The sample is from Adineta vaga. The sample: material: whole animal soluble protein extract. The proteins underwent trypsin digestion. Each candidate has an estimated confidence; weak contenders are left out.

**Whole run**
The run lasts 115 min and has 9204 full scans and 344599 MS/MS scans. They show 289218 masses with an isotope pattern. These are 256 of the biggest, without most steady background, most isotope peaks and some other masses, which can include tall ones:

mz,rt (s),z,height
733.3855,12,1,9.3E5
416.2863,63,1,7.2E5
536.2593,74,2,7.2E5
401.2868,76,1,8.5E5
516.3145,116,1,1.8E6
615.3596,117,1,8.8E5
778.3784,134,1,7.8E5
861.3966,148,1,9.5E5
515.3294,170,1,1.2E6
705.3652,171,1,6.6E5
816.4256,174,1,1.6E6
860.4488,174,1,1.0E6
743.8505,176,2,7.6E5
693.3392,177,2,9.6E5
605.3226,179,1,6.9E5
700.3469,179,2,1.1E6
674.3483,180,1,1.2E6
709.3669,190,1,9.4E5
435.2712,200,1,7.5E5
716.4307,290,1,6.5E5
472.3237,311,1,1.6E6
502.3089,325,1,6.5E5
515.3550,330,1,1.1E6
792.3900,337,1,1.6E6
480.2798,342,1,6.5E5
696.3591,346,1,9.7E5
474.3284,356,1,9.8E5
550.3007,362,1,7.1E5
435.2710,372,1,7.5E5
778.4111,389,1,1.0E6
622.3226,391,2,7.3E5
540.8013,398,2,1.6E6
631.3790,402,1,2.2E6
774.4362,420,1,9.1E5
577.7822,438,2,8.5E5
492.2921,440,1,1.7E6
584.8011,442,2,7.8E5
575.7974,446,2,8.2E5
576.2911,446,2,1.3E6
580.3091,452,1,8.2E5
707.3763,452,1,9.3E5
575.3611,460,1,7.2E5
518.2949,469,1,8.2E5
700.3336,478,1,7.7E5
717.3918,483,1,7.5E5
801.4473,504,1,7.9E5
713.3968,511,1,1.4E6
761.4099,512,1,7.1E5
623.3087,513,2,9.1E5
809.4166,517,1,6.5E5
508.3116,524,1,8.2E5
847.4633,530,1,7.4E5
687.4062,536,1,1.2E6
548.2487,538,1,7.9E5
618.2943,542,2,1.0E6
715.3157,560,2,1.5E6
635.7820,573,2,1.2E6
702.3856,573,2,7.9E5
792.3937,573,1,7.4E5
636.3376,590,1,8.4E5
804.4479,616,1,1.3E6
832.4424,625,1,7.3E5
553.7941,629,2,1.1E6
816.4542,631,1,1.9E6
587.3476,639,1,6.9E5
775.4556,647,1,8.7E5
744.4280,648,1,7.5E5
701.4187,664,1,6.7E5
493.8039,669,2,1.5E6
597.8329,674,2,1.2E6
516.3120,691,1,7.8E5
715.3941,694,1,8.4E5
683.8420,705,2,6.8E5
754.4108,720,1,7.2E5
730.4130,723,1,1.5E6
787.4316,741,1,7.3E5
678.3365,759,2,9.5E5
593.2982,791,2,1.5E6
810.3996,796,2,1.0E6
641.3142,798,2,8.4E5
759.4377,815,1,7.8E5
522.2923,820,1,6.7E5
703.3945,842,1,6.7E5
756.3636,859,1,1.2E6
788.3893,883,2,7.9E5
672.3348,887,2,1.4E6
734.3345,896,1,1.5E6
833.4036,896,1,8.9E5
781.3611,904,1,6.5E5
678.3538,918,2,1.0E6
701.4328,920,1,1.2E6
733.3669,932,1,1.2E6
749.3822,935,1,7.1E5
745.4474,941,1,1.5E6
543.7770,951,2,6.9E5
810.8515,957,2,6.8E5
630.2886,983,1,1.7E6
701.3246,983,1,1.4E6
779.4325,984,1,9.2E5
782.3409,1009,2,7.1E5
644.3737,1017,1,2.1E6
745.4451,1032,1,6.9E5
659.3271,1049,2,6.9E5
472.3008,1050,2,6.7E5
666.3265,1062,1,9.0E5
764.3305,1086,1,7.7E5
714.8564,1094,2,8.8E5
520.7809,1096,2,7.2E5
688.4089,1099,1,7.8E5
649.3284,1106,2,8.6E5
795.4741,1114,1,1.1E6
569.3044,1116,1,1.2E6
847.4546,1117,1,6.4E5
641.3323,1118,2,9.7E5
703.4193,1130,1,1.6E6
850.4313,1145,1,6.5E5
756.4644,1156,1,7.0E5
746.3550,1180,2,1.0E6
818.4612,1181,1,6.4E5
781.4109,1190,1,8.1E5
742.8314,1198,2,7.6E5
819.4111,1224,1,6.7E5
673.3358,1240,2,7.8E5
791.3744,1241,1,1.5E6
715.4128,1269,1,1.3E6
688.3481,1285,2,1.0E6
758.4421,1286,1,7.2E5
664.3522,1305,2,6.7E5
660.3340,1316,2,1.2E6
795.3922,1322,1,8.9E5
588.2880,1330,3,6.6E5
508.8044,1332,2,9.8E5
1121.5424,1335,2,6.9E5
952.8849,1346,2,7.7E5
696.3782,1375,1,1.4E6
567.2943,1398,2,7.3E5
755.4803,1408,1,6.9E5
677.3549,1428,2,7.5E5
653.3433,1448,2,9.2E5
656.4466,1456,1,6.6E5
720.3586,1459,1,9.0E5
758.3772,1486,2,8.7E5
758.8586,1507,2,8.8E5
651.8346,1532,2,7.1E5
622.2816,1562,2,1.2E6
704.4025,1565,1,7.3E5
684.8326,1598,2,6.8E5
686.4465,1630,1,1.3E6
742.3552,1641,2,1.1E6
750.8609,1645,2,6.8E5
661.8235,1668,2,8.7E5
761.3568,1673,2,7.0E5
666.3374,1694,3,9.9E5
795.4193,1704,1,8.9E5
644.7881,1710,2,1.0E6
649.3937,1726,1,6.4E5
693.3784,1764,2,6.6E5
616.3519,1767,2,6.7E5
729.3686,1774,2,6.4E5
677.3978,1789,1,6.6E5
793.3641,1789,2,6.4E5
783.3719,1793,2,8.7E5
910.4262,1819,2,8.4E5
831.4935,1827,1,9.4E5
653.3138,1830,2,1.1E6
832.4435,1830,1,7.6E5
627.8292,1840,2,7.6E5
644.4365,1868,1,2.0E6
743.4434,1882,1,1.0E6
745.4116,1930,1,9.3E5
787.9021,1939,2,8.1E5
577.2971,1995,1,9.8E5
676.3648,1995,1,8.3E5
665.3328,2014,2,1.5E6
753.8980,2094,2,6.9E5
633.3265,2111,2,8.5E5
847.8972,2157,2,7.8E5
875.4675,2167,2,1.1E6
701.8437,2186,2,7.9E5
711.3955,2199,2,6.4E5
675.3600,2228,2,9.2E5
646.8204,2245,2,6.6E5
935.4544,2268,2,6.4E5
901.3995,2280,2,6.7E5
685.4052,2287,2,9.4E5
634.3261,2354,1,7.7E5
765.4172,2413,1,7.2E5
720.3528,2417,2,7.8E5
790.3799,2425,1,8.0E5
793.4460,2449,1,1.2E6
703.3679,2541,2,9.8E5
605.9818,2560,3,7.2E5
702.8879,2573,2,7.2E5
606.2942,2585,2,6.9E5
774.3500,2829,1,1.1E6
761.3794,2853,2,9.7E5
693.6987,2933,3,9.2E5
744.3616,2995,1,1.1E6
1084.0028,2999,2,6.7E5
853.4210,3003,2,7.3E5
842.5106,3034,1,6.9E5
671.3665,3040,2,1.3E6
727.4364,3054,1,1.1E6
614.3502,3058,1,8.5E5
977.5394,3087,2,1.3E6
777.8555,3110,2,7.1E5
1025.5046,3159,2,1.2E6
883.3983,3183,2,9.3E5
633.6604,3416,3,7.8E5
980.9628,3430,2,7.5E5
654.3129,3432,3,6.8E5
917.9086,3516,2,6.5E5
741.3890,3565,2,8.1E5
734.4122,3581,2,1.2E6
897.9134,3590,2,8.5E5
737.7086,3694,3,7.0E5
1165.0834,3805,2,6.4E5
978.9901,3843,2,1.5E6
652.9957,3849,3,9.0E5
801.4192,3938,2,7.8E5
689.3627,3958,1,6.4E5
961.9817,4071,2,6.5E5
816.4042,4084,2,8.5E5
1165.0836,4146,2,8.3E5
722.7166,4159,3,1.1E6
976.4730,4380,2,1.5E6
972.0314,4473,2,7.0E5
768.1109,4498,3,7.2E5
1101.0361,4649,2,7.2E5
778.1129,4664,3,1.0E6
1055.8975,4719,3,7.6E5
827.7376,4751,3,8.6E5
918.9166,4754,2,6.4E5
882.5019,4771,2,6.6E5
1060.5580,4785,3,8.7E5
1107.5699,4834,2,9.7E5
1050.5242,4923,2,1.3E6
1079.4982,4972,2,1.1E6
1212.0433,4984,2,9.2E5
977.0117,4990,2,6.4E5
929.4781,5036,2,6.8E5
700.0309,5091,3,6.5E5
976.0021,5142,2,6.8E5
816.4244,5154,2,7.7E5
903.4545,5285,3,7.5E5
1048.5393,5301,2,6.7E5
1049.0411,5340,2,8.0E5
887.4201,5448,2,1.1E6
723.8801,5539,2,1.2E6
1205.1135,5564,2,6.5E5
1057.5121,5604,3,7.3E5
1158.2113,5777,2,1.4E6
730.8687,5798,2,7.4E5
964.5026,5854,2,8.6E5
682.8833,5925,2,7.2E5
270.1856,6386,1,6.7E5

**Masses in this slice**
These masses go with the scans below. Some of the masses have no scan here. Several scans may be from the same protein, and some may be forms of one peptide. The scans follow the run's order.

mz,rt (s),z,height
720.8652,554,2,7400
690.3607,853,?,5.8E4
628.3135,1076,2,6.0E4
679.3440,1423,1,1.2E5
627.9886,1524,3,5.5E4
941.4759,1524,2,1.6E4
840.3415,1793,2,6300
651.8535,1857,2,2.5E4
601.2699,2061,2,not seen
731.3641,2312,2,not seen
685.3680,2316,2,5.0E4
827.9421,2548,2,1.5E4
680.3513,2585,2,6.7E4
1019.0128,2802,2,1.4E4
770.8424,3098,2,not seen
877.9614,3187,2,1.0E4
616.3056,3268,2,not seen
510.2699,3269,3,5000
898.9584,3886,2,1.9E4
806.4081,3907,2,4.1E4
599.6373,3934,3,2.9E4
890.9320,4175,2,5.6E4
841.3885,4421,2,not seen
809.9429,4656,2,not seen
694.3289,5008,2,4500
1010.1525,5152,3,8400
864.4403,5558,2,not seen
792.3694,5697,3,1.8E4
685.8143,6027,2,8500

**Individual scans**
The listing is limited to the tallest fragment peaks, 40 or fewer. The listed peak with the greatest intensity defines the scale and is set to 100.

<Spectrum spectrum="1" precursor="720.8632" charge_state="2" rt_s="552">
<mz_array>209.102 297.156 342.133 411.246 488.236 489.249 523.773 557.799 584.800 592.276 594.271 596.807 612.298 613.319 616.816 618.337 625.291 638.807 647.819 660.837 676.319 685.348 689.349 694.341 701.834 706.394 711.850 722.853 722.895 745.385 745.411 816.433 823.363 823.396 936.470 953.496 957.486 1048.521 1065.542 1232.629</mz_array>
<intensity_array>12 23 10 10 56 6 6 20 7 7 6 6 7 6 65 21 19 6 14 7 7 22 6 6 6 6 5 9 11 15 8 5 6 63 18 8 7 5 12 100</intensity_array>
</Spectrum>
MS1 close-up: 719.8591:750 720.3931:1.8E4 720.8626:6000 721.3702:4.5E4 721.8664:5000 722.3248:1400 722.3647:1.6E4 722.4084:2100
Peak labels: 209.102 -> b2+, 297.156 -> internal PAQ, 488.236 -> y4+, 523.773 -> y9-H2O++, 616.816 -> y11++, 618.337 -> b6+, 625.291 -> y5+, 638.807 -> b12-H2O++, 647.819 -> b12++, 685.348 -> y12++, 816.433 -> b8+, 823.396 -> y7+, 936.470 -> y8+, 953.496 -> b9+, 1232.629 -> y11+
Peptide call: AHPAQIPTHPDEK
Conf.: 0.99
Not ruled out: none
Source protein: Amine oxidase (OKA104_LOCUS17106, A0A819ADC3, Adineta steineri)

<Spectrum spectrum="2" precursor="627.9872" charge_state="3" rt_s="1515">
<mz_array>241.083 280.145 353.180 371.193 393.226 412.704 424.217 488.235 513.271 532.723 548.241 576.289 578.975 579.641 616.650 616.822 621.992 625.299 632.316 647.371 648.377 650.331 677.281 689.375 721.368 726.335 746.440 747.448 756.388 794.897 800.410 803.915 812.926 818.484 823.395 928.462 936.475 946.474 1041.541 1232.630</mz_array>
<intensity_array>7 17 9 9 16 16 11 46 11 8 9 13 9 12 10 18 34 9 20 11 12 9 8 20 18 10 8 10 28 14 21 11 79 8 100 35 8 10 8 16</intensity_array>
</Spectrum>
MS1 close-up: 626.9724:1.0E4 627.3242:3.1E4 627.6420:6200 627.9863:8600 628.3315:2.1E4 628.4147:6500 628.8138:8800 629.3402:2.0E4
Against scan 1, this peptide measures about 441.23 Da heavier. Shared peaks include scan 1's y4+, y5+, y7+, y8+, y11+ and y11++. Shifted by that mass: scan 1's b2+ to 650.331 (b6+ here).
Peak labels: 241.083 -> b2-NH3+, 353.180 -> b3-H2O+, 371.193 -> b3+, 393.226 -> internal LAAH, 424.217 -> b4-H2O+, 488.235 -> y4+, 513.271 -> b5+, 616.822 -> y11++, 621.992 -> parent-H2O+++, 625.299 -> y5+, 632.316 -> b6-H2O+, 650.331 -> b6+, 726.335 -> y6+, 756.388 -> y14++, 794.897 -> b15-H2O++, 800.410 -> b8-H2O+, 803.915 -> b15++, 812.926 -> y15++, 823.395 -> y7+, 928.462 -> b9-H2O+, 936.475 -> y8+, 946.474 -> b9+, 1041.541 -> b10-H2O+, 1232.630 -> y11+
Peptide call: EQLAAHPAQIPTHPDEK
Conf.: 0.99
Not ruled out: none
Source protein: Amine oxidase (OKA104_LOCUS17106, A0A819ADC3, Adineta steineri)

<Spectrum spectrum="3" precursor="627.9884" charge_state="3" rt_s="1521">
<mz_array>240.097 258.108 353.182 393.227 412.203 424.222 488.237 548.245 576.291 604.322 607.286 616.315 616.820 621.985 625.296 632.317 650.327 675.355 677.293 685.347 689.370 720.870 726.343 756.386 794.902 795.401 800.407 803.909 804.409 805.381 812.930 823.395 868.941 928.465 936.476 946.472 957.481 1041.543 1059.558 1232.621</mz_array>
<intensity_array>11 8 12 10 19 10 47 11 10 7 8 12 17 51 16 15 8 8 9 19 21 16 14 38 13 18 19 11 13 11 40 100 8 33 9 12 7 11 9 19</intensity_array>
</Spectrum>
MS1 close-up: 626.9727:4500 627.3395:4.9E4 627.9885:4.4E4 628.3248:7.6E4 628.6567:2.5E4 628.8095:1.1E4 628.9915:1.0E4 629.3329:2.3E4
Same precursor as scan 2 and at about the same time. Recurring here: that scan's y5+, y6+, y7+, y8+, y11+, y11++, y14++ and y15++.
Peak labels: 240.097 -> b2-H2O+, 258.108 -> b2+, 353.182 -> b3-H2O+, 393.227 -> internal LAAH, 412.203 -> y7++, 424.222 -> b4-H2O+, 488.237 -> y4+, 548.245 -> internal PTHPD, 607.286 -> y5-H2O+, 616.820 -> y11++, 621.985 -> parent-H2O+++, 625.296 -> y5+, 632.317 -> b6-H2O+, 650.327 -> b6+, 677.293 -> internal PTHPDE, 685.347 -> y12++, 720.870 -> y13++, 726.343 -> y6+, 756.386 -> y14++, 794.902 -> b15-H2O++, 795.401 -> b15-NH3++, 800.407 -> b8-H2O+, 803.909 -> b15++, 804.409 -> y15-NH3++, 805.381 -> y7-H2O+, 812.930 -> y15++, 823.395 -> y7+, 928.465 -> b9-H2O+, 936.476 -> y8+, 946.472 -> b9+, 1041.543 -> b10-H2O+, 1059.558 -> b10+, 1232.621 -> y11+
Peptide call: EQLAAHPAQIPTHPDEK
Conf.: 0.99
Not ruled out: none
Source protein: Amine oxidase (OKA104_LOCUS17106, A0A819ADC3, Adineta steineri)

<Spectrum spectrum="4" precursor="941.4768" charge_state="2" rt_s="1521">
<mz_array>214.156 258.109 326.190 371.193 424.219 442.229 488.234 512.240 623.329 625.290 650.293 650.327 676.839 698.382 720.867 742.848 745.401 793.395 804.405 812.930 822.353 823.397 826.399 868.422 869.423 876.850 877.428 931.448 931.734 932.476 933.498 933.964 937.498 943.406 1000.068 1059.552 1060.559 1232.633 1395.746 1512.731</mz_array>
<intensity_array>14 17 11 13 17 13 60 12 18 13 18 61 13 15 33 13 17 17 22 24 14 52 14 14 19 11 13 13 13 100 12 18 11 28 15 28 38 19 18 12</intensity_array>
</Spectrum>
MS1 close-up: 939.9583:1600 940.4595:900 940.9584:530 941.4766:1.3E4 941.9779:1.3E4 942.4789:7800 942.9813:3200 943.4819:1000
Same neutral mass as scan 2, in a different charge state and at about the same time. The peaks in common include that scan's b3+, b6+, y4+, y5+, y7+, y11+ and y15++.
Peak labels: 258.109 -> b2+, 371.193 -> b3+, 424.219 -> b4-H2O+, 442.229 -> b4+, 488.234 -> y4+, 625.290 -> y5+, 650.327 -> b6+, 676.839 -> y12-NH3++, 720.867 -> y13++, 804.405 -> y15-NH3++, 812.930 -> y15++, 823.397 -> y7+, 868.422 -> b16++, 932.476 -> parent-H2O++, 1059.552 -> b10+, 1232.633 -> y11+
Peptide call: EQLAAHPAQIPTHPDEK
Conf.: 0.99
Not ruled out: none
Source protein: Amine oxidase (OKA104_LOCUS17106, A0A819ADC3, Adineta steineri)

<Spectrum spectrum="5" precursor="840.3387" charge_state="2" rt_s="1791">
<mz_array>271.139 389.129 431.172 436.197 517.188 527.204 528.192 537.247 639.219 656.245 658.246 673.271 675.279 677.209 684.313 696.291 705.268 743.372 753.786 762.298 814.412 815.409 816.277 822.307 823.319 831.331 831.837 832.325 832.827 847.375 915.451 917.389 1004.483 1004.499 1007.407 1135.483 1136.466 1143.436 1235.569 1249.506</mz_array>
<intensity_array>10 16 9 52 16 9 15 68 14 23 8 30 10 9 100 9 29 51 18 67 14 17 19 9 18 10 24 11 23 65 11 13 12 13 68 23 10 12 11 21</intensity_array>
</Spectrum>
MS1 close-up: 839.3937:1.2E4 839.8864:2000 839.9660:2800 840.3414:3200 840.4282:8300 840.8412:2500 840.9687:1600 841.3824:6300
Peak labels: 271.139 -> b3+, 431.172 -> b4+, 436.197 -> y3+, 527.204 -> b5-H2O+, 528.192 -> b5-NH3+, 537.247 -> y4+, 656.245 -> b6-NH3+, 673.271 -> b6+, 684.313 -> y5+, 705.268 -> y10++, 753.786 -> y11-NH3++, 762.298 -> y11++, 816.277 -> b7-NH3+, 831.331 -> parent-H2O++, 831.837 -> parent-NH3++, 847.375 -> y6+, 1007.407 -> y7+, 1143.436 -> b9+, 1249.506 -> y9+
Peptide call: GVNC[Carbamidomethyl]NQC[Carbamidomethyl]YFTC[Carbamidomethyl]TR
Conf.: 0.99
Not ruled out: none
Source protein: Uncharacterized protein (XAT740_LOCUS1668, A0A813QYD4, Adineta ricciae)

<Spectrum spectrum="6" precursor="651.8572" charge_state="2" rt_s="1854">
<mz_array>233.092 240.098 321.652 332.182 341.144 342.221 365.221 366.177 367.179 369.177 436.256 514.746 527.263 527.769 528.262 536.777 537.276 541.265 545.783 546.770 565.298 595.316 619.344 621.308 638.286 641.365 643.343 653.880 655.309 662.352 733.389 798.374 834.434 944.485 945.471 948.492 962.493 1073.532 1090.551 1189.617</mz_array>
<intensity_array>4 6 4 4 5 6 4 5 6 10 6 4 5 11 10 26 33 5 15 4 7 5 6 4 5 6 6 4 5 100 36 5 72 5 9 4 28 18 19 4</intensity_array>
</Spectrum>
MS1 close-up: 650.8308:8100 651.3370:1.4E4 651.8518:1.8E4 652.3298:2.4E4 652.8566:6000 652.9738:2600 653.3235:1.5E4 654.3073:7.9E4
Peak labels: none
Peptide call: unidentified

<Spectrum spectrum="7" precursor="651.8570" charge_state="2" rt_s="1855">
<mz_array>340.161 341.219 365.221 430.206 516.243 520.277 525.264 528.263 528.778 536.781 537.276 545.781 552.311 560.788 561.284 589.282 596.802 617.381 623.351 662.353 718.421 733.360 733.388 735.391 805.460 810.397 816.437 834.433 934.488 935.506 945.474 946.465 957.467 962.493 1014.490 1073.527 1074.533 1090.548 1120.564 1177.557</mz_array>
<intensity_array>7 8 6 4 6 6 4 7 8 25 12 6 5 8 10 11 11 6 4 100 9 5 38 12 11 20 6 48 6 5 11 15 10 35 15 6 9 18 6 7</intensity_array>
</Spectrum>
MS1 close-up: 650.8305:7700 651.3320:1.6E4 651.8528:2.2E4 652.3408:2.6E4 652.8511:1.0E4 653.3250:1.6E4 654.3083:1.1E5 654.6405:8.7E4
Peak labels: none
Peptide call: none found

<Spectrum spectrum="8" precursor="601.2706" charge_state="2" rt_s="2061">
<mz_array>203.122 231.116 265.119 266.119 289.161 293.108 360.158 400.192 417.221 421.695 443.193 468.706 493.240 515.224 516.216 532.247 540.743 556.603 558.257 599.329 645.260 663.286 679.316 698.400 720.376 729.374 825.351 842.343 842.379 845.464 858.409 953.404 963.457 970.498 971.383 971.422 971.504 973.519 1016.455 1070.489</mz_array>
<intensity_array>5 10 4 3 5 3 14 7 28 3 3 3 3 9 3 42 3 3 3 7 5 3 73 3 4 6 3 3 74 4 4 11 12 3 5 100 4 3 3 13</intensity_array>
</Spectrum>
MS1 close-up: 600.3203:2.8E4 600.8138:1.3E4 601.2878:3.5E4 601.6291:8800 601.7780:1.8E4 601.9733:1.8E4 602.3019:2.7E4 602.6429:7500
Peak labels: 203.122 -> a2+, 231.116 -> b2+, 289.161 -> y2+, 360.158 -> b3+, 400.192 -> y3-NH3+, 417.221 -> y3+, 421.695 -> y6++, 515.224 -> y4-NH3+, 532.247 -> y4+, 679.316 -> y5+, 825.351 -> y6-NH3+, 842.379 -> y6+, 953.404 -> y7-H2O+, 971.422 -> y7+, 1070.489 -> y8+
Peptide call: MVEYFDQNR
Conf.: 0.99
Not ruled out: none
Source protein: Amine oxidase (OKA104_LOCUS17106, A0A819ADC3, Adineta steineri)

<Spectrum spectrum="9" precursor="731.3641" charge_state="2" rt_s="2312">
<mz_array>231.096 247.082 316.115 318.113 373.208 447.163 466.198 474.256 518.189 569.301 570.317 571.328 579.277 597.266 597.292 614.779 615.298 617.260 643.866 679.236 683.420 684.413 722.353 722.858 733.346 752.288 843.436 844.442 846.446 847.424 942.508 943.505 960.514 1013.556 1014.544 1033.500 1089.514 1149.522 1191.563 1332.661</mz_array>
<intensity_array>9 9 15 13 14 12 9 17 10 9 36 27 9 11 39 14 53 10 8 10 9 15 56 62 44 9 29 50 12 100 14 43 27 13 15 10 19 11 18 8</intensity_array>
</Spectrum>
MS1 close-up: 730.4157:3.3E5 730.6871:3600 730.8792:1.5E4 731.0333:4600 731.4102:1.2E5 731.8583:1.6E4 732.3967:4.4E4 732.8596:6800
Peak labels: 231.096 -> a2+, 373.208 -> y3+, 474.256 -> y4+, 597.292 -> b5-H2O+, 615.298 -> b5+, 722.353 -> parent-H2O++, 722.858 -> parent-NH3++, 733.346 -> y6-NH3+, 847.424 -> y7+, 942.508 -> y8-H2O+, 960.514 -> y8+, 1089.514 -> b9+, 1332.661 -> y11+
Peptide call: EEDKLPFETPEK
Conf.: 0.90
Not ruled out: none
Source protein: Tetratricopeptide repeat protein 30 (BJG266_LOCUS33097, A0A815F9Q7, Adineta steineri)

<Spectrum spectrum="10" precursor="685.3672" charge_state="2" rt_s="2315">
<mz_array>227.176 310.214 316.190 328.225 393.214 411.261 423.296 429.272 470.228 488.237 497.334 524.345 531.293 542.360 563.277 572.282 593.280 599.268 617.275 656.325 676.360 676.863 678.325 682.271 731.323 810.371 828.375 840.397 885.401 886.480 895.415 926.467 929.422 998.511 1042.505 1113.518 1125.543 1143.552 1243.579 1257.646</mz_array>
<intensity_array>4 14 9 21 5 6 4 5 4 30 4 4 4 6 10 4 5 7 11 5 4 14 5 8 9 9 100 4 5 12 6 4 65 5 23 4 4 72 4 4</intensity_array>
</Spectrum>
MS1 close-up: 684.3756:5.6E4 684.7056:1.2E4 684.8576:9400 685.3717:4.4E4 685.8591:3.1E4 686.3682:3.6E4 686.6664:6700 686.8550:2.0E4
Peak labels: 227.176 -> b2+, 310.214 -> b3-H2O+, 316.190 -> internal TIT, 328.225 -> b3+, 423.296 -> b4-H2O+, 429.272 -> internal ITIT, 470.228 -> y4-H2O+, 488.237 -> y4+, 524.345 -> b5-H2O+, 542.360 -> b5+, 563.277 -> y10-H2O++, 572.282 -> y10++, 599.268 -> y5-H2O+, 617.275 -> y5+, 676.360 -> parent-H2O++, 682.271 -> internal PNEPED, 731.323 -> y6+, 810.371 -> y7-H2O+, 828.375 -> y7+, 929.422 -> y8+, 1042.505 -> y9+, 1125.543 -> y10-H2O+, 1143.552 -> y10+
Peptide call: IITITPNEPEDK
Conf.: 0.99
Not ruled out: none
Source protein: Amine oxidase (OKA104_LOCUS17106, A0A819ADC3, Adineta steineri)

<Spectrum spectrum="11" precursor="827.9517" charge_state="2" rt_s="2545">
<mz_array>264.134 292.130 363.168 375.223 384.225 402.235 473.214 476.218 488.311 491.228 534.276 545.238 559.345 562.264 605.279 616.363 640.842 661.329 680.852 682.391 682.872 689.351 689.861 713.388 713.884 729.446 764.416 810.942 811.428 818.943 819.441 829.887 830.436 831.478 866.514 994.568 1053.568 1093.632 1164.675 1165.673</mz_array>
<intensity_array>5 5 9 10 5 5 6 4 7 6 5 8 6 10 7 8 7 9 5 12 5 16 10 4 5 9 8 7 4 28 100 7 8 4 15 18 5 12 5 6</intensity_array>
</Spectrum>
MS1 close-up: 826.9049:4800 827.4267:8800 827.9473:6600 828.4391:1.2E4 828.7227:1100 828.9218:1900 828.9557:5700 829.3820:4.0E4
Peak labels: 264.134 -> a2+, 292.130 -> b2+, 363.168 -> b3+, 375.223 -> y3+, 473.214 -> b4-H2O+, 488.311 -> y4+, 491.228 -> b4+, 545.238 -> b5-NH3+, 559.345 -> y5+, 562.264 -> b5+, 616.363 -> y6+, 640.842 -> b12++, 661.329 -> b6+, 682.391 -> y13++, 729.446 -> y7+, 818.943 -> parent-H2O++, 819.441 -> parent-NH3++, 866.514 -> y8+, 994.568 -> y9+, 1093.632 -> y10+, 1164.675 -> y11+, 1165.673 -> y11+ isotope
Peptide call: QYAQAVQHLGAIVEK
Conf.: 0.99
Not ruled out: none
Source protein: Tetratricopeptide repeat protein 30 (BJG266_LOCUS33097, A0A815F9Q7, Adineta steineri)

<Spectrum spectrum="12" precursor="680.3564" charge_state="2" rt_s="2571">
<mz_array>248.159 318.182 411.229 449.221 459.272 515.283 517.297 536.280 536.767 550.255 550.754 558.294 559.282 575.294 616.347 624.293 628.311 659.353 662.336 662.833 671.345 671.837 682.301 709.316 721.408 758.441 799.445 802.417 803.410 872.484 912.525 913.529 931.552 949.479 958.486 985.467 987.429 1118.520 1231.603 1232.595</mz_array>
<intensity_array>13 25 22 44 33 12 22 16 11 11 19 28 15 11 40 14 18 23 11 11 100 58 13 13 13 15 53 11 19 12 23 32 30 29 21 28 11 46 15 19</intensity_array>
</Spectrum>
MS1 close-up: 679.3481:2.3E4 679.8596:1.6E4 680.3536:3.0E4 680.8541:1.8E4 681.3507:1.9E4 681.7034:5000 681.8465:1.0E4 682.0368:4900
Peak labels: 248.159 -> y2+, 411.229 -> y3+, 515.283 -> b5+, 550.754 -> y9-H2O++, 558.294 -> y4+, 671.345 -> parent-H2O++, 671.837 -> parent-NH3++, 802.417 -> b7+, 949.479 -> b8+, 1118.520 -> y9+, 1231.603 -> y10+
Peptide call: KLGTDTWFYTK
Conf.: 0.85
Not ruled out: something else, 0.15
Source protein: Tetratricopeptide repeat protein 30 (BJG266_LOCUS33097, A0A815F9Q7, Adineta steineri)

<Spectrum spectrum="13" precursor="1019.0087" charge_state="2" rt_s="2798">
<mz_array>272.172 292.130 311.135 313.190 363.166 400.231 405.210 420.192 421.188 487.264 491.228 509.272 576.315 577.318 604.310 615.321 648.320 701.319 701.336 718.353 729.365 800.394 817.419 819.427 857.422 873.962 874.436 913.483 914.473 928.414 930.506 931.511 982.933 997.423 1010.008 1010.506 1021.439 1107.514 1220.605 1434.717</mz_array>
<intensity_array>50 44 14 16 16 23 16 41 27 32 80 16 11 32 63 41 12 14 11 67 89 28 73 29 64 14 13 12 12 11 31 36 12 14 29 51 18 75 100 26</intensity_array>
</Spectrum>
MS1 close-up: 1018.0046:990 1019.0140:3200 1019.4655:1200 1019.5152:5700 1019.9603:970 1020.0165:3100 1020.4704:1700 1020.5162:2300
Peak labels: 272.172 -> y2+, 292.130 -> b2+, 313.190 -> internal QAI, 400.231 -> y3+, 420.192 -> b3+, 487.264 -> y4+, 491.228 -> b4+, 576.315 -> a5+, 604.310 -> b5+, 615.321 -> y5+, 718.353 -> b6+, 729.365 -> y6+, 800.394 -> b7-NH3+, 817.419 -> b7+, 857.422 -> y7+, 913.483 -> b8-NH3+, 930.506 -> b8+, 931.511 -> b8+ isotope, 1010.008 -> parent-H2O++, 1010.506 -> parent-NH3++, 1107.514 -> y9+, 1220.605 -> y10+
Peptide call: YQQAINVLSYQNQSQPR
Conf.: 0.99
Not ruled out: none
Source protein: Tetratricopeptide repeat protein 30 (BJG266_LOCUS33097, A0A815F9Q7, Adineta steineri)

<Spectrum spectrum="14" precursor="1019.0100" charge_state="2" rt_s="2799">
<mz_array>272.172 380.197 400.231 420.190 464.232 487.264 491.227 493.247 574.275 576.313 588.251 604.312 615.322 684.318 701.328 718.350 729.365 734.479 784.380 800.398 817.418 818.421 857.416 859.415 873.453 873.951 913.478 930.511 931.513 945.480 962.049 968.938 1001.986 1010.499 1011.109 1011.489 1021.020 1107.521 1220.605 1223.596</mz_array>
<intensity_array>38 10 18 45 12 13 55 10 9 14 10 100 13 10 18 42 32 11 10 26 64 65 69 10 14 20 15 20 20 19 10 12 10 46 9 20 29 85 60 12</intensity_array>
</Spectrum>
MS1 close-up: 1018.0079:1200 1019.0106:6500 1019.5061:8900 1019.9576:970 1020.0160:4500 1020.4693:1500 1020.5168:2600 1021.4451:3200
Same precursor as scan 13 and at about the same time. Recurring here: that scan's y2+, y3+, y4+, y5+, y6+, y7+, y9+ and y10+.
Peak labels: 272.172 -> y2+, 400.231 -> y3+, 420.190 -> b3+, 487.264 -> y4+, 491.227 -> b4+, 576.313 -> a5+, 604.312 -> b5+, 615.322 -> y5+, 701.328 -> b6-NH3+, 718.350 -> b6+, 729.365 -> y6+, 800.398 -> b7-NH3+, 817.418 -> b7+, 818.421 -> b7+ isotope, 857.416 -> y7+, 873.453 -> y15++, 873.951 -> y15++ isotope, 913.478 -> b8-NH3+, 930.511 -> b8+, 931.513 -> b8+ isotope, 1010.499 -> parent-NH3++, 1107.521 -> y9+, 1220.605 -> y10+
Peptide call: YQQAINVLSYQNQSQPR
Conf.: 0.99
Not ruled out: none
Source protein: Tetratricopeptide repeat protein 30 (BJG266_LOCUS33097, A0A815F9Q7, Adineta steineri)

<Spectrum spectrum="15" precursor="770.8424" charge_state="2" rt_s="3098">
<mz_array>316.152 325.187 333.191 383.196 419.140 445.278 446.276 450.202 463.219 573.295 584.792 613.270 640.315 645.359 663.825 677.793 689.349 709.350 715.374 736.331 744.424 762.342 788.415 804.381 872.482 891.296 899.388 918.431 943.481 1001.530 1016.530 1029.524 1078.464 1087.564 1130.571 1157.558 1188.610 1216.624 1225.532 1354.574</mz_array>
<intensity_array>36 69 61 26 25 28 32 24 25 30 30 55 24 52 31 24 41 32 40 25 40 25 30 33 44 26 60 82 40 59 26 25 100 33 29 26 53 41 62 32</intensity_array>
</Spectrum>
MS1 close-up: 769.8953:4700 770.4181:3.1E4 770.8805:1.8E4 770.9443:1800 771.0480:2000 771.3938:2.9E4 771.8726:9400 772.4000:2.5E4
Peak labels: 316.152 -> b3+, 333.191 -> y2+, 446.276 -> y3+, 463.219 -> b4+, 613.270 -> y9++, 677.793 -> y10++, 918.431 -> y7+, 1078.464 -> y8+, 1225.532 -> y9+, 1354.574 -> y10+
Peptide call: SVEFC[Carbamidomethyl]NDNEIWK
Conf.: 0.99
Not ruled out: none
Source protein: Tetratricopeptide repeat protein 30 (BJG266_LOCUS33097, A0A815F9Q7, Adineta steineri)
Likely co-fragmented peptide: HPDADSLYVEQIDLGEEKPR [z=3] - 715.374 -> y6+, 736.331 -> b7+, 899.388 -> b8+, 943.481 -> y8+

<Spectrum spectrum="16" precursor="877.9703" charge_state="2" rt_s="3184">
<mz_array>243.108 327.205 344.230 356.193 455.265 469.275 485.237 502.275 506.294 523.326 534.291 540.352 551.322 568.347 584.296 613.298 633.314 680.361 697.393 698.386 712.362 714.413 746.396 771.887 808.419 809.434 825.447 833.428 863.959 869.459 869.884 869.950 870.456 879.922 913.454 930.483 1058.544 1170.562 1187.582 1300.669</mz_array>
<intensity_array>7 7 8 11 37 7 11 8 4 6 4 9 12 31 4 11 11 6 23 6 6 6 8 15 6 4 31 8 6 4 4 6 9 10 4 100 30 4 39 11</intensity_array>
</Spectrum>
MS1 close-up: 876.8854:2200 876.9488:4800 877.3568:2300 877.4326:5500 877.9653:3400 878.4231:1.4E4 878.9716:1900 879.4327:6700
Peak labels: 243.108 -> internal NQ, 327.205 -> b3+, 356.193 -> internal LNQ, 455.265 -> b4+, 469.275 -> internal LNQI, 485.237 -> internal NQIE, 502.275 -> y4+, 540.352 -> a5+, 551.322 -> b5-NH3+, 568.347 -> b5+, 633.314 -> y5+, 680.361 -> b6-NH3+, 697.393 -> b6+, 746.396 -> y6+, 771.887 -> y13++, 808.419 -> b7-NH3+, 825.447 -> b7+, 833.428 -> y7+, 869.459 -> parent-NH3++, 913.454 -> y8-NH3+, 930.483 -> y8+, 1058.544 -> y9+, 1170.562 -> y10-NH3+, 1187.582 -> y10+, 1300.669 -> y11+
Peptide call: VLNQIEQPSLMNNVR
Conf.: 0.99
Not ruled out: none
Source protein: Tetratricopeptide repeat protein 30 (BJG266_LOCUS33097, A0A815F9Q7, Adineta steineri)

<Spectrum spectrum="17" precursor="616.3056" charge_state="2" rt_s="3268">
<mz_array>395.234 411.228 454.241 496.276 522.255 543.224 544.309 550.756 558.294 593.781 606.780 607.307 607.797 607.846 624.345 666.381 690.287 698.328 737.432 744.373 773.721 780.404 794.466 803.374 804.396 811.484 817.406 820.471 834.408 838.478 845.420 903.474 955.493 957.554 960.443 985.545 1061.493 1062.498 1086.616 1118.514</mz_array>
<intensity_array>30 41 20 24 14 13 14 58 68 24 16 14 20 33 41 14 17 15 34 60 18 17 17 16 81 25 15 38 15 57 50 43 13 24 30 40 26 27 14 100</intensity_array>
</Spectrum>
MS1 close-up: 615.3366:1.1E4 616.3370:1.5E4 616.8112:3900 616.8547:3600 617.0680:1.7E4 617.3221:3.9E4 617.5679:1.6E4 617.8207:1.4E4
Against scan 12, this peptide measures about 128.10 Da lighter. Shared peaks include scan 12's y3+, y4+ and y9+.
Peak labels: 411.228 -> y3+, 550.756 -> y9-H2O++, 558.294 -> y4+, 607.797 -> parent-NH3++, 744.373 -> y5+, 803.374 -> b7-H2O+, 845.420 -> y6+, 960.443 -> y7+, 1061.493 -> y8+, 1062.498 -> y8+ isotope, 1118.514 -> y9+
Peptide call: LGTDTWFYTK
Conf.: 0.99
Not ruled out: none
Source protein: Tetratricopeptide repeat protein 30 (BJG266_LOCUS33097, A0A815F9Q7, Adineta steineri)

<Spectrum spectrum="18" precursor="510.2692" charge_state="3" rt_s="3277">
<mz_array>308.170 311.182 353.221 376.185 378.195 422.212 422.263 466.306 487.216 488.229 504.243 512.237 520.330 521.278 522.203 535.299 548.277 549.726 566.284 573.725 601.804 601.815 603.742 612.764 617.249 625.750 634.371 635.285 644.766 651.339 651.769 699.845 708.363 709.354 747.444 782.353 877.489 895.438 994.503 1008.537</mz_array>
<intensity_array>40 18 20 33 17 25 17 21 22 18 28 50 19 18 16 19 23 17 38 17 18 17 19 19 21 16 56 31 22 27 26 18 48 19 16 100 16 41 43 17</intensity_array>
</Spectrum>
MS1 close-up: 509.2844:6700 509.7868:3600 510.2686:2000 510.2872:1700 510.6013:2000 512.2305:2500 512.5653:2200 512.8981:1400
Peak labels: 376.185 -> y3+, 487.216 -> y4-NH3+, 504.243 -> y4+, 522.203 -> internal FMQD, 535.299 -> b5+, 566.284 -> y9++, 601.804 -> y10++, 634.371 -> b6+, 635.285 -> y5+, 651.339 -> y11++, 699.845 -> y12-NH3++, 708.363 -> y12++, 747.444 -> b7+, 782.353 -> y6+, 877.489 -> b8-NH3+, 895.438 -> y7+, 994.503 -> y8+, 1008.537 -> b9-NH3+
Peptide call: LNVAHVLFMQDNK
Conf.: 0.99
Not ruled out: none
Source protein: Tetratricopeptide repeat protein 30 (BJG266_LOCUS33097, A0A815F9Q7, Adineta steineri)

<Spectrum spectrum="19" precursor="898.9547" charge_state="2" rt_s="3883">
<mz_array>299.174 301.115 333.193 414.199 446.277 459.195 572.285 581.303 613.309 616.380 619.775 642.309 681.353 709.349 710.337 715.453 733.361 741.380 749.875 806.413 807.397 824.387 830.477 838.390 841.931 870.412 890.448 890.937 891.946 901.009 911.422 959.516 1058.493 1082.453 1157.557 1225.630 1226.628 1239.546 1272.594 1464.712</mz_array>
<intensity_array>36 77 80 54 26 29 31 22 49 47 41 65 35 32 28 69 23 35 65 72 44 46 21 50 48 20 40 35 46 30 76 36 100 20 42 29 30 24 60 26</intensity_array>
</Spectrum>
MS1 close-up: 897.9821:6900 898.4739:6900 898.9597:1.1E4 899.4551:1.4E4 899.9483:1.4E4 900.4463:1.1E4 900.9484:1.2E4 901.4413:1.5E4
Peak labels: 299.174 -> b3+, 333.193 -> y2+, 446.277 -> y3+, 459.195 -> b4+, 572.285 -> b5+, 613.309 -> y10++, 616.380 -> y5+, 619.775 -> b11++, 681.353 -> a6+, 709.349 -> b6+, 715.453 -> y6+, 749.875 -> y12++, 806.413 -> y13++, 830.477 -> y7+, 838.390 -> b7+, 841.931 -> y14++, 890.448 -> parent-NH3++, 959.516 -> y8+, 1082.453 -> b9+, 1225.630 -> y10+, 1226.628 -> y10+ isotope, 1464.712 -> b13+
Peptide call: NAIC[Carbamidomethyl]LHEEDVGILWK
Conf.: 0.65
Not ruled out: NAIC[Carbamidomethyl]IHEEDVGLLWK, 0.30
I/L variants: identical fragment masses.
Source protein: Amine oxidase (OKA104_LOCUS17106, A0A819ADC3, Adineta steineri)

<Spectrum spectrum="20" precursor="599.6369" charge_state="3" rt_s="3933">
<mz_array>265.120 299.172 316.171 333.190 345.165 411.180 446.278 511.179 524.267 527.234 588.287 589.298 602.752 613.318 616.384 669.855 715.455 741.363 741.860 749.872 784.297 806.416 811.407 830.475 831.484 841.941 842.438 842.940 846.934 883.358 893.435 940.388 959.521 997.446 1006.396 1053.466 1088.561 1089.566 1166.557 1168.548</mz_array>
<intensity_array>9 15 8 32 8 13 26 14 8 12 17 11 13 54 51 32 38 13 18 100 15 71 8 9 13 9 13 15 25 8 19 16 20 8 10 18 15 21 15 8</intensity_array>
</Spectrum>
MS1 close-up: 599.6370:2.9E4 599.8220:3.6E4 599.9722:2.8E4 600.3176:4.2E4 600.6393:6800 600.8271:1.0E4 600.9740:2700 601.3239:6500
Peak labels: 299.172 -> b3+, 316.171 -> y2-NH3+, 333.190 -> y2+, 411.180 -> b7-NH3++, 446.278 -> y3+, 511.179 -> internal HEED, 524.267 -> internal IC[Carbamidomethyl]LH, 613.318 -> y10++, 616.384 -> y5+, 669.855 -> y11++, 715.455 -> y6+, 741.363 -> y12-NH3++, 741.860 -> y12-NH3++ isotope, 749.872 -> y12++, 806.416 -> y13++, 830.475 -> y7+, 841.941 -> y14++, 842.438 -> y14++ isotope, 842.940 -> y14++ 2nd isotope, 959.521 -> y8+, 1088.561 -> y9+, 1089.566 -> y9+ isotope
Peptide call: NAIC[Carbamidomethyl]LHEEDVGILWK
Conf.: 0.65
Not ruled out: NAIC[Carbamidomethyl]IHEEDVGLLWK, 0.30
I/L variants: identical fragment masses.
Source protein: Amine oxidase (OKA104_LOCUS17106, A0A819ADC3, Adineta steineri)

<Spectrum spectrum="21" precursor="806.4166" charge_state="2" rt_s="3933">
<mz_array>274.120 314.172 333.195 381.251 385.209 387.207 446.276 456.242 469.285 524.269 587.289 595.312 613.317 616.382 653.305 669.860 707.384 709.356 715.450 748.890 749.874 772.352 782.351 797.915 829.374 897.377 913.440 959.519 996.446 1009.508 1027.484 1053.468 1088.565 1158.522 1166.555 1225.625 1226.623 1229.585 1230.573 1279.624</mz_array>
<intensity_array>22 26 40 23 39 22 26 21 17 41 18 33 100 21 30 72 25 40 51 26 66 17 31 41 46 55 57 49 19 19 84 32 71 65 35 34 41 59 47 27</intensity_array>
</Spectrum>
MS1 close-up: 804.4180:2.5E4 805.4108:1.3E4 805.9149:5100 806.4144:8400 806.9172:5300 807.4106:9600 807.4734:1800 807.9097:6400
Peak labels: 274.120 -> b2+, 333.195 -> y2+, 385.209 -> internal DVGL, 387.207 -> b3+, 446.276 -> y3+, 524.269 -> b4+, 613.317 -> y10++, 616.382 -> y5+, 653.305 -> b5+, 669.860 -> y11++, 715.450 -> y6+, 749.874 -> y12++, 782.351 -> b6+, 897.377 -> b7+, 959.519 -> y8+, 996.446 -> b8+, 1053.468 -> b9+, 1088.565 -> y9+, 1166.555 -> b10+, 1225.625 -> y10+, 1226.623 -> y10+ isotope, 1279.624 -> b11+
Peptide call: IC[Carbamidomethyl]IHEEDVGLLWK
Conf.: 0.70
Not ruled out: IC[Carbamidomethyl]LHEEDVGILWK, 0.30
I/L variants: identical fragment masses.
Source protein: Amine oxidase (OKA104_LOCUS17106, A0A819ADC3, Adineta steineri)

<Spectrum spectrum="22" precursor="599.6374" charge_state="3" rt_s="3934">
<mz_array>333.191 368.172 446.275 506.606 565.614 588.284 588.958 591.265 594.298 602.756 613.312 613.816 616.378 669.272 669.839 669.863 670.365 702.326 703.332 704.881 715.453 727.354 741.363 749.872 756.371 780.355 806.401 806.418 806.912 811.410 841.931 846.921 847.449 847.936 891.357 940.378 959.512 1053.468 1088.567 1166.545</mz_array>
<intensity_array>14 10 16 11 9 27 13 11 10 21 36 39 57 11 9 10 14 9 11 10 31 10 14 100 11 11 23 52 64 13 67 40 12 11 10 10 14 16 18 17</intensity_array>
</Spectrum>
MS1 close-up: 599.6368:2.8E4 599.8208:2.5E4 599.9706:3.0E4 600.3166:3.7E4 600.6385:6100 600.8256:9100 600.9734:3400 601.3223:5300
Peak labels: 333.191 -> y2+, 446.275 -> y3+, 591.265 -> b10++, 613.312 -> y10++, 613.816 -> y10++ isotope, 616.378 -> y5+, 669.863 -> y11++, 670.365 -> y11++ isotope, 715.453 -> y6+, 741.363 -> y12-NH3++, 749.872 -> y12++, 806.418 -> y13++, 841.931 -> y14++, 959.512 -> y8+, 1088.567 -> y9+
Peptide call: NAIC[Carbamidomethyl]LHEEDVGILWK
Conf.: 0.65
Not ruled out: NAIC[Carbamidomethyl]IHEEDVGLLWK, 0.30
I/L variants: identical fragment masses.
Source protein: Amine oxidase (OKA104_LOCUS17106, A0A819ADC3, Adineta steineri)

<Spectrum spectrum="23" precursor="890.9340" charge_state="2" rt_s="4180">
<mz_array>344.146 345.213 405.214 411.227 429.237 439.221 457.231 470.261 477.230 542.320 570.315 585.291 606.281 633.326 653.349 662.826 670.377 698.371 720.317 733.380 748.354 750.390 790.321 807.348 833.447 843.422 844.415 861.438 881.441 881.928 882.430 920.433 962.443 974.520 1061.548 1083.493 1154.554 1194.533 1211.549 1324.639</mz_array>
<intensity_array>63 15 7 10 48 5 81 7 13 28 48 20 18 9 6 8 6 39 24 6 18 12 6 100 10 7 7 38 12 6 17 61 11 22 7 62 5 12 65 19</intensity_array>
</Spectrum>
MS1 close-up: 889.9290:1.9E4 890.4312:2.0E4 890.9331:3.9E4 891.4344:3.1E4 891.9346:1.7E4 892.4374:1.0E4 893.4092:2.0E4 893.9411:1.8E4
Peak labels: 344.146 -> b3+, 405.214 -> internal IQY, 429.237 -> a4+, 439.221 -> b4-H2O+, 457.231 -> b4+, 470.261 -> internal DIIQ, 477.230 -> y4+, 542.320 -> a5+, 570.315 -> b5+, 662.826 -> y11++, 670.377 -> a6+, 698.371 -> b6+, 720.317 -> y6+, 790.321 -> y7-NH3+, 807.348 -> y7+, 833.447 -> a7+, 843.422 -> b7-H2O+, 844.415 -> b7-NH3+, 861.438 -> b7+, 881.928 -> parent-H2O++, 920.433 -> y8+, 974.520 -> b8+, 1061.548 -> b9+, 1083.493 -> y9+, 1194.533 -> y10-NH3+, 1211.549 -> y10+, 1324.639 -> y11+
Peptide call: LDDIIQYISNENESK
Conf.: 0.99
Not ruled out: none
Source protein: Uncharacterized protein (EDS130_LOCUS12790, A0A814YPG9, Adineta ricciae)

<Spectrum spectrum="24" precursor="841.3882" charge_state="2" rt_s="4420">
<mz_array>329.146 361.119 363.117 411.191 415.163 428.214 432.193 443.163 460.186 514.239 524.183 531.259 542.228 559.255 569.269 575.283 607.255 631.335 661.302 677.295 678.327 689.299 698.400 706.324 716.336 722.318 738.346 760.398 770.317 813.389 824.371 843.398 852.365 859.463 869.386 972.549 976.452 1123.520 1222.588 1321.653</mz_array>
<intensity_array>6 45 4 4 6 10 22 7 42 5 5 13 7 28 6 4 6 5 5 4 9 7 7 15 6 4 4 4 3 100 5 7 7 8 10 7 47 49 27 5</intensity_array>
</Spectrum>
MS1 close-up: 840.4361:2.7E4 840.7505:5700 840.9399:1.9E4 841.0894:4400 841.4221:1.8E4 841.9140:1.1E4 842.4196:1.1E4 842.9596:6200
Peak labels: 329.146 -> internal NDV, 361.119 -> b3+, 428.214 -> internal NDVV, 432.193 -> a4+, 443.163 -> b4-NH3+, 460.186 -> b4+, 531.259 -> a5+, 542.228 -> b5-NH3+, 559.255 -> b5+, 569.269 -> y5+, 678.327 -> a6+, 689.299 -> b6-NH3+, 706.324 -> b6+, 716.336 -> y6+, 813.389 -> y7+, 852.365 -> b7-NH3+, 869.386 -> b7+, 976.452 -> y8+, 1123.520 -> y9+, 1222.588 -> y10+, 1321.653 -> y11+
Peptide call: MNDVVFYPFSSGYR
Conf.: 0.98
Not ruled out: none
Source protein: Amine oxidase (OKA104_LOCUS17106, A0A819ADC3, Adineta steineri)

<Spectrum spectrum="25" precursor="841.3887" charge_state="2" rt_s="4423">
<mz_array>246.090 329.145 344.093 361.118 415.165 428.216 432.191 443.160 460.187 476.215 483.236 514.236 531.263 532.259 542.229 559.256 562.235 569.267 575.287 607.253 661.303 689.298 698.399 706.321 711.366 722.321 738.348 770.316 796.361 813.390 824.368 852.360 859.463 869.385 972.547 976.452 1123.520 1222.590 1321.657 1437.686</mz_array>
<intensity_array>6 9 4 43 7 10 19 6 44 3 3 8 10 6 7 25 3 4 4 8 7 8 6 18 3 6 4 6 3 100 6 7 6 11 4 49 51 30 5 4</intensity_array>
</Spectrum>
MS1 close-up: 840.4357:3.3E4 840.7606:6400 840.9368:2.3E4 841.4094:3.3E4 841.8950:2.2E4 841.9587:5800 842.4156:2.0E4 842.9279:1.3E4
Same precursor as scan 24 and at about the same time. Recurring here: that scan's b6+, b7+, y5+, y7+, y8+, y9+, y10+ and y11+.
Peak labels: 246.090 -> b2+, 329.145 -> internal NDV, 344.093 -> b3-NH3+, 361.118 -> b3+, 428.216 -> internal NDVV, 432.191 -> a4+, 443.160 -> b4-NH3+, 460.187 -> b4+, 476.215 -> internal PFSSG, 531.263 -> a5+, 542.229 -> b5-NH3+, 559.256 -> b5+, 569.267 -> y5+, 689.298 -> b6-NH3+, 706.321 -> b6+, 796.361 -> y7-NH3+, 813.390 -> y7+, 852.360 -> b7-NH3+, 869.385 -> b7+, 976.452 -> y8+, 1123.520 -> y9+, 1222.590 -> y10+, 1321.657 -> y11+
Peptide call: MNDVVFYPFSSGYR
Conf.: 0.98
Not ruled out: none
Source protein: Amine oxidase (OKA104_LOCUS17106, A0A819ADC3, Adineta steineri)

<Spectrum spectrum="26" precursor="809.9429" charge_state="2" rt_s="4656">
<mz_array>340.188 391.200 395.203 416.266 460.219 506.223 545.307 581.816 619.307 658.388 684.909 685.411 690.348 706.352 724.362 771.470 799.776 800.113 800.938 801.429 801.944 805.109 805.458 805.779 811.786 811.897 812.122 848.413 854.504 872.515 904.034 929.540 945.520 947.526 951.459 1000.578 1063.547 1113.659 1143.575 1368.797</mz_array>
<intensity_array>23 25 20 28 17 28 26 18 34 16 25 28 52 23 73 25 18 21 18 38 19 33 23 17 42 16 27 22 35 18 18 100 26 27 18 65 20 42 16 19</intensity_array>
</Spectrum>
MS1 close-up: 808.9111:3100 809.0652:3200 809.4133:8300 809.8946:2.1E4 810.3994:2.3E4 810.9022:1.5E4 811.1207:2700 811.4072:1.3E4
Peak labels: 391.200 -> b3+, 416.266 -> y3+, 506.223 -> b4+, 545.307 -> y4+, 619.307 -> b5+, 658.388 -> y5+, 690.348 -> b6+, 771.470 -> y6+, 800.938 -> parent-H2O++, 801.429 -> parent-NH3++, 848.413 -> b8+, 854.504 -> y7-H2O+, 872.515 -> y7+, 929.540 -> y8+, 1000.578 -> y9+, 1113.659 -> y10+
Peptide call: KFDDLAGTLIEQLR
Conf.: 0.99
Not ruled out: none
Source protein: a variant or close relative of Tetratricopeptide repeat protein 30 (BJG266_LOCUS33097, A0A815F9Q7, Adineta steineri)

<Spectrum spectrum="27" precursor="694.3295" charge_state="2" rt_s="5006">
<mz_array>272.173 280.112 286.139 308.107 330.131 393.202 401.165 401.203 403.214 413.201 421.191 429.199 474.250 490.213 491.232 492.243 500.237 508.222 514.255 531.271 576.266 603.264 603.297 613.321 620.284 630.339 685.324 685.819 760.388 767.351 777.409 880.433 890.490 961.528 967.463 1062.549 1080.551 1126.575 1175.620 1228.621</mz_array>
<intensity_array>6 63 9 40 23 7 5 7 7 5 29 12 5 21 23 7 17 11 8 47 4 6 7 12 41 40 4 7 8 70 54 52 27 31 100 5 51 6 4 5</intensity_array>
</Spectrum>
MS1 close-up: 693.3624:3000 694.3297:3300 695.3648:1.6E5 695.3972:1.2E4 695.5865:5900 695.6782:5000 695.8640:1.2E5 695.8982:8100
Peak labels: 280.112 -> a2+, 308.107 -> b2+, 393.202 -> a3+, 421.191 -> b3+, 490.213 -> b4-H2O+, 491.232 -> y4+, 508.222 -> b4+, 603.264 -> y5-NH3+, 603.297 -> b5-H2O+, 620.284 -> y5+, 685.324 -> parent-H2O++, 685.819 -> parent-NH3++, 767.351 -> y6+, 880.433 -> y7+, 967.463 -> y8+, 1062.549 -> y9-H2O+, 1080.551 -> y9+
Peptide call: C[Carbamidomethyl]FLSLFENMAR
Conf.: 0.99
Not ruled out: none
Source protein: Tetratricopeptide repeat protein 30 (BJG266_LOCUS33097, A0A815F9Q7, Adineta steineri)

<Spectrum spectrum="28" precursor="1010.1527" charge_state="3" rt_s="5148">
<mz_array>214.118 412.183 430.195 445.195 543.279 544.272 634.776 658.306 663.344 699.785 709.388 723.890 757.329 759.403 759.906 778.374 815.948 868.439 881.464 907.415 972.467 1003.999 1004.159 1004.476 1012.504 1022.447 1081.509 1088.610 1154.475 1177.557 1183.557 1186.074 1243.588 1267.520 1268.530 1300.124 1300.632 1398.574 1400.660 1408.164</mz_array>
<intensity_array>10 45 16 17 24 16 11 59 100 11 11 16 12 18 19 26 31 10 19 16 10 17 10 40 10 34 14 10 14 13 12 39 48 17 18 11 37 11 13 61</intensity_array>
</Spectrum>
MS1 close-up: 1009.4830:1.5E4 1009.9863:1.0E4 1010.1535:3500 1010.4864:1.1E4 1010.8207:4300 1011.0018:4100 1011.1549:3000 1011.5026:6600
Peak labels: 214.118 -> b2+, 412.183 -> b4-H2O+, 430.195 -> b4+, 445.195 -> internal SELD, 543.279 -> b5+, 658.306 -> b6+, 663.344 -> y7+, 699.785 -> y13++, 723.890 -> b13++, 759.403 -> b14++, 759.906 -> b14++ isotope, 778.374 -> y8+, 815.948 -> b15++, 868.439 -> b8+, 881.464 -> b16++, 1003.999 -> b18++, 1004.159 -> parent-H2O+++, 1004.476 -> parent-NH3+++, 1022.447 -> y10+, 1177.557 -> y22-NH3++, 1183.557 -> b21++, 1186.074 -> y22++, 1243.588 -> y23++, 1267.520 -> y12+, 1268.530 -> y12+ isotope, 1300.124 -> y24++, 1398.574 -> y13+, 1408.164 -> y26++
Peptide call: NVSELDPITLHNLAIMNMEDDPSGGFAK
Conf.: 0.90
Not ruled out: none
Source protein: a variant or close relative of Tetratricopeptide repeat protein 30 (BJG266_LOCUS33097, A0A815F9Q7, Adineta steineri)

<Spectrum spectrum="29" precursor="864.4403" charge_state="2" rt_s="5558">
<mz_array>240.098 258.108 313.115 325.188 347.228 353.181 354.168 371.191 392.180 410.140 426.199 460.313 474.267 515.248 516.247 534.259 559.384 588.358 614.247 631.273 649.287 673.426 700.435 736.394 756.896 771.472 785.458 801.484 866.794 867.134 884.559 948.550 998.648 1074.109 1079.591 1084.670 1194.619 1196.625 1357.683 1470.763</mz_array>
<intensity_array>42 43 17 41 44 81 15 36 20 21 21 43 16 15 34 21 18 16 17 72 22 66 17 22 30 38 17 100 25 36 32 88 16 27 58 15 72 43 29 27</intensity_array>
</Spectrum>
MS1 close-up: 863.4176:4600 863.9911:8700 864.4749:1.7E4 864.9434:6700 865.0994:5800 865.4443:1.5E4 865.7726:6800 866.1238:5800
Peak labels: 240.098 -> b2-H2O+, 258.108 -> b2+, 347.228 -> y3+, 353.181 -> b3-H2O+, 354.168 -> b3-NH3+, 371.191 -> b3+, 392.180 -> internal LYD, 410.140 -> internal YDM, 460.313 -> y4+, 516.247 -> b4-H2O+, 534.259 -> b4+, 559.384 -> y5+, 631.273 -> b5-H2O+, 649.287 -> b5+, 673.426 -> y6+, 801.484 -> y7+, 948.550 -> y8+, 1079.591 -> y9+, 1194.619 -> y10+, 1357.683 -> y11+, 1470.763 -> y12+
Peptide call: EQLYDMFQNVLSIK
Conf.: 0.99
Not ruled out: none
Source protein: Calcium-dependent secretion activator (KXQ929_LOCUS18990, A0A819DBZ6, Adineta steineri)
Likely co-fragmented peptide: NESIAQSLIAILAQQK [z=2] - 474.267 -> y4+, 515.248 -> b5+, 700.435 -> y6+, 771.472 -> y7+, 884.559 -> y8+, 1084.670 -> y10+

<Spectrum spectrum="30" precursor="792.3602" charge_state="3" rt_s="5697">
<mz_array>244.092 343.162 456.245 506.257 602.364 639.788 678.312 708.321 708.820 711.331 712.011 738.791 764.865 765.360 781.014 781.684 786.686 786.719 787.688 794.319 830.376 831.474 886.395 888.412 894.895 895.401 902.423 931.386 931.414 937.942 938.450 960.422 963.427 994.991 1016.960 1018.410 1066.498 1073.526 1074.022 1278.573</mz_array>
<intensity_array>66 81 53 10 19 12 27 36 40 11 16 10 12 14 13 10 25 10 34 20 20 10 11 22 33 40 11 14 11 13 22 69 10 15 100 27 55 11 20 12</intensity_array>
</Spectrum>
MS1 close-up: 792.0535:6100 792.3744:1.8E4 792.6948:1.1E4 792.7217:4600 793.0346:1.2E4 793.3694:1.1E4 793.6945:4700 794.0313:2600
Peak labels: 244.092 -> b2+, 343.162 -> b3+, 456.245 -> b4+, 639.788 -> y10++, 678.312 -> y16+++, 708.321 -> y11++, 708.820 -> y11++ isotope, 711.331 -> y17+++, 764.865 -> y12++, 765.360 -> y12++ isotope, 786.686 -> parent-NH3+++, 794.319 -> y6+, 830.376 -> y13++, 886.395 -> y14-NH3++, 894.895 -> y14++, 895.401 -> y14++ isotope, 931.386 -> y7+, 960.422 -> y15++, 1016.960 -> y16++, 1018.410 -> y8+, 1066.498 -> y17++, 1278.573 -> y10+
Peptide call: DQVLMEMLHFLSHC[Carbamidomethyl]ESWGR
Conf.: 0.99
Not ruled out: none
Source protein: Tetratricopeptide repeat protein 30 (BJG266_LOCUS33097, A0A815F9Q7, Adineta steineri)

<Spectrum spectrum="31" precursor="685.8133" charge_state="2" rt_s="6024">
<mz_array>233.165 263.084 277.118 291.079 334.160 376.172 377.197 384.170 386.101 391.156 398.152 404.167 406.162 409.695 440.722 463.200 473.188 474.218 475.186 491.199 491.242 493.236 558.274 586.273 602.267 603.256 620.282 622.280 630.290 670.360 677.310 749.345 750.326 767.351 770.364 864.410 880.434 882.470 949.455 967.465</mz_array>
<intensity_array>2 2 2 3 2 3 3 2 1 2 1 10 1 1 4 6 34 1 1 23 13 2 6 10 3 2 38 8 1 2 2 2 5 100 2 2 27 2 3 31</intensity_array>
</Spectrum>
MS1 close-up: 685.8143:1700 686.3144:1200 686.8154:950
Against scan 27, this peptide measures about 17.03 Da lighter. Shared peaks include that scan's y4+, y5+, y6+, y7+ and y8+. Shifted by that mass: that scan's b2+ to 291.079, b3+ to 404.167, b4+ to 491.199.
Peak labels: 263.084 -> a2+, 277.118 -> internal FE, 291.079 -> b2+, 376.172 -> a3+, 377.197 -> y3+, 404.167 -> b3+, 440.722 -> y7++, 463.200 -> a4+, 473.188 -> b4-H2O+, 474.218 -> y4-NH3+, 491.199 -> b4+, 491.242 -> y4+, 586.273 -> b5-H2O+, 602.267 -> y5-H2O+, 603.256 -> y5-NH3+, 620.282 -> y5+, 677.310 -> parent-NH3++, 749.345 -> y6-H2O+, 750.326 -> y6-NH3+, 767.351 -> y6+, 880.434 -> y7+, 949.455 -> y8-H2O+, 967.465 -> y8+
Peptide call: C[Pyro-carbamidomethyl]FLSLFENMAR
Conf.: 0.75
Not ruled out: something else, 0.25
Source protein: Tetratricopeptide repeat protein 30 (BJG266_LOCUS33097, A0A815F9Q7, Adineta steineri), if the peptide is right

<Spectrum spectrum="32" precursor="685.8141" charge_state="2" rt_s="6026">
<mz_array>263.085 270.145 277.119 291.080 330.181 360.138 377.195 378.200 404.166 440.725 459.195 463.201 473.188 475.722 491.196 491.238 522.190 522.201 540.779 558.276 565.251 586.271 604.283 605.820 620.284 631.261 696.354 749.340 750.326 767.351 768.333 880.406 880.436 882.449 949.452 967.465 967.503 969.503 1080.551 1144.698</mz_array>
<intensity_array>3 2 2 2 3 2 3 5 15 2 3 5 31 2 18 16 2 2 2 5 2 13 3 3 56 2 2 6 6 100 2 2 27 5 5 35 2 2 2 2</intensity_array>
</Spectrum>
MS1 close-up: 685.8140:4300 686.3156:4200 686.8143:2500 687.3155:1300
Against scan 27, this peptide measures about 17.03 Da lighter. Shared peaks include that scan's y4+, y5+, y6+, y7+, y8+ and y9+. Shifted by that mass: scan 27's b2+ to 291.080, b3+ to 404.166, b4+ to 491.196.
Peak labels: 263.085 -> a2+, 277.119 -> internal FE, 291.080 -> b2+, 377.195 -> y3+, 404.166 -> b3+, 440.725 -> y7++, 463.201 -> a4+, 473.188 -> b4-H2O+, 475.722 -> y8-NH3++, 491.196 -> b4+, 491.238 -> y4+, 522.201 -> internal FENM, 540.779 -> y9++, 586.271 -> b5-H2O+, 604.283 -> b5+, 620.284 -> y5+, 749.340 -> y6-H2O+, 750.326 -> y6-NH3+, 767.351 -> y6+, 880.436 -> y7+, 949.452 -> y8-H2O+, 967.465 -> y8+, 1080.551 -> y9+
Peptide call: C[Pyro-carbamidomethyl]FLSLFENMAR
Conf.: 0.75
Not ruled out: something else, 0.25
Source protein: Tetratricopeptide repeat protein 30 (BJG266_LOCUS33097, A0A815F9Q7, Adineta steineri), if the peptide is right

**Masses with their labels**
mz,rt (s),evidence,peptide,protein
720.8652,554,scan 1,AHPAQIPTHPDEK,Amine oxidase (A0A819ADC3)
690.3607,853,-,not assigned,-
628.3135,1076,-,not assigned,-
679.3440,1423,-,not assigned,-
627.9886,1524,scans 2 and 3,EQLAAHPAQIPTHPDEK,Amine oxidase (A0A819ADC3)
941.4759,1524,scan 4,EQLAAHPAQIPTHPDEK,Amine oxidase (A0A819ADC3)
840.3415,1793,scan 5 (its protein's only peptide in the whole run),GVNC[Carbamidomethyl]NQC[Carbamidomethyl]YFTC[Carbamidomethyl]TR,Uncharacterized protein (A0A813QYD4) (rests on one peptide)
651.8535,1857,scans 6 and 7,not assigned,-
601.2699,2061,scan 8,MVEYFDQNR,Amine oxidase (A0A819ADC3)
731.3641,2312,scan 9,EEDKLPFETPEK,Tetratricopeptide repeat protein 30 (A0A815F9Q7)
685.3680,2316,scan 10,IITITPNEPEDK,Amine oxidase (A0A819ADC3)
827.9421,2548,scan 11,QYAQAVQHLGAIVEK,Tetratricopeptide repeat protein 30 (A0A815F9Q7)
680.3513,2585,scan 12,KLGTDTWFYTK,Tetratricopeptide repeat protein 30 (A0A815F9Q7)
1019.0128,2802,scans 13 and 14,YQQAINVLSYQNQSQPR,Tetratricopeptide repeat protein 30 (A0A815F9Q7)
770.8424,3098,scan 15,SVEFC[Carbamidomethyl]NDNEIWK,Tetratricopeptide repeat protein 30 (A0A815F9Q7)
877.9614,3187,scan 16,VLNQIEQPSLMNNVR,Tetratricopeptide repeat protein 30 (A0A815F9Q7)
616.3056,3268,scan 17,LGTDTWFYTK,Tetratricopeptide repeat protein 30 (A0A815F9Q7)
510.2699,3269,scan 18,LNVAHVLFMQDNK,Tetratricopeptide repeat protein 30 (A0A815F9Q7)
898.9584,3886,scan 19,NAIC[Carbamidomethyl]LHEEDVGILWK (I or L uncertain),Amine oxidase (A0A819ADC3)
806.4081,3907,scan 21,IC[Carbamidomethyl]IHEEDVGLLWK (I or L uncertain),Amine oxidase (A0A819ADC3)
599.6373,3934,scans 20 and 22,NAIC[Carbamidomethyl]LHEEDVGILWK (I or L uncertain),Amine oxidase (A0A819ADC3)
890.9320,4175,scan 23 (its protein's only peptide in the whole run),LDDIIQYISNENESK,Uncharacterized protein (A0A814YPG9) (rests on one peptide)
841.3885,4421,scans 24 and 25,MNDVVFYPFSSGYR,Amine oxidase (A0A819ADC3)
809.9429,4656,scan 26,KFDDLAGTLIEQLR,a variant or close relative of Tetratricopeptide repeat protein 30 (A0A815F9Q7)
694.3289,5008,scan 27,C[Carbamidomethyl]FLSLFENMAR,Tetratricopeptide repeat protein 30 (A0A815F9Q7)
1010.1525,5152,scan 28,NVSELDPITLHNLAIMNMEDDPSGGFAK,a variant or close relative of Tetratricopeptide repeat protein 30 (A0A815F9Q7)
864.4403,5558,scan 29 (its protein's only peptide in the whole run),EQLYDMFQNVLSIK,Calcium-dependent secretion activator (A0A819DBZ6) (rests on one peptide)
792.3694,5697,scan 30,DQVLMEMLHFLSHC[Carbamidomethyl]ESWGR,Tetratricopeptide repeat protein 30 (A0A815F9Q7)
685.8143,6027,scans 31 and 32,C[Pyro-carbamidomethyl]FLSLFENMAR (uncertain),"Tetratricopeptide repeat protein 30 (A0A815F9Q7), if the peptide is right"

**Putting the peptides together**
- Scans 1, 2, 3, 4, 8, 10, 19, 20, 21, 22, 24 and 25: 7 peptides of Amine oxidase (OKA104_LOCUS17106, A0A819ADC3, Adineta steineri). These scans cover residues 15-31, 79-90, 172-185, 310-318 and 391-405 of its 1052 residues.
- Scans 9, 11, 12, 13, 14, 15, 16, 17, 18, 26, 27, 28 and 30: 12 peptides of Tetratricopeptide repeat protein 30 (BJG266_LOCUS33097, A0A815F9Q7, Adineta steineri) or of its close relatives. Scans 31 and 32 may belong here too.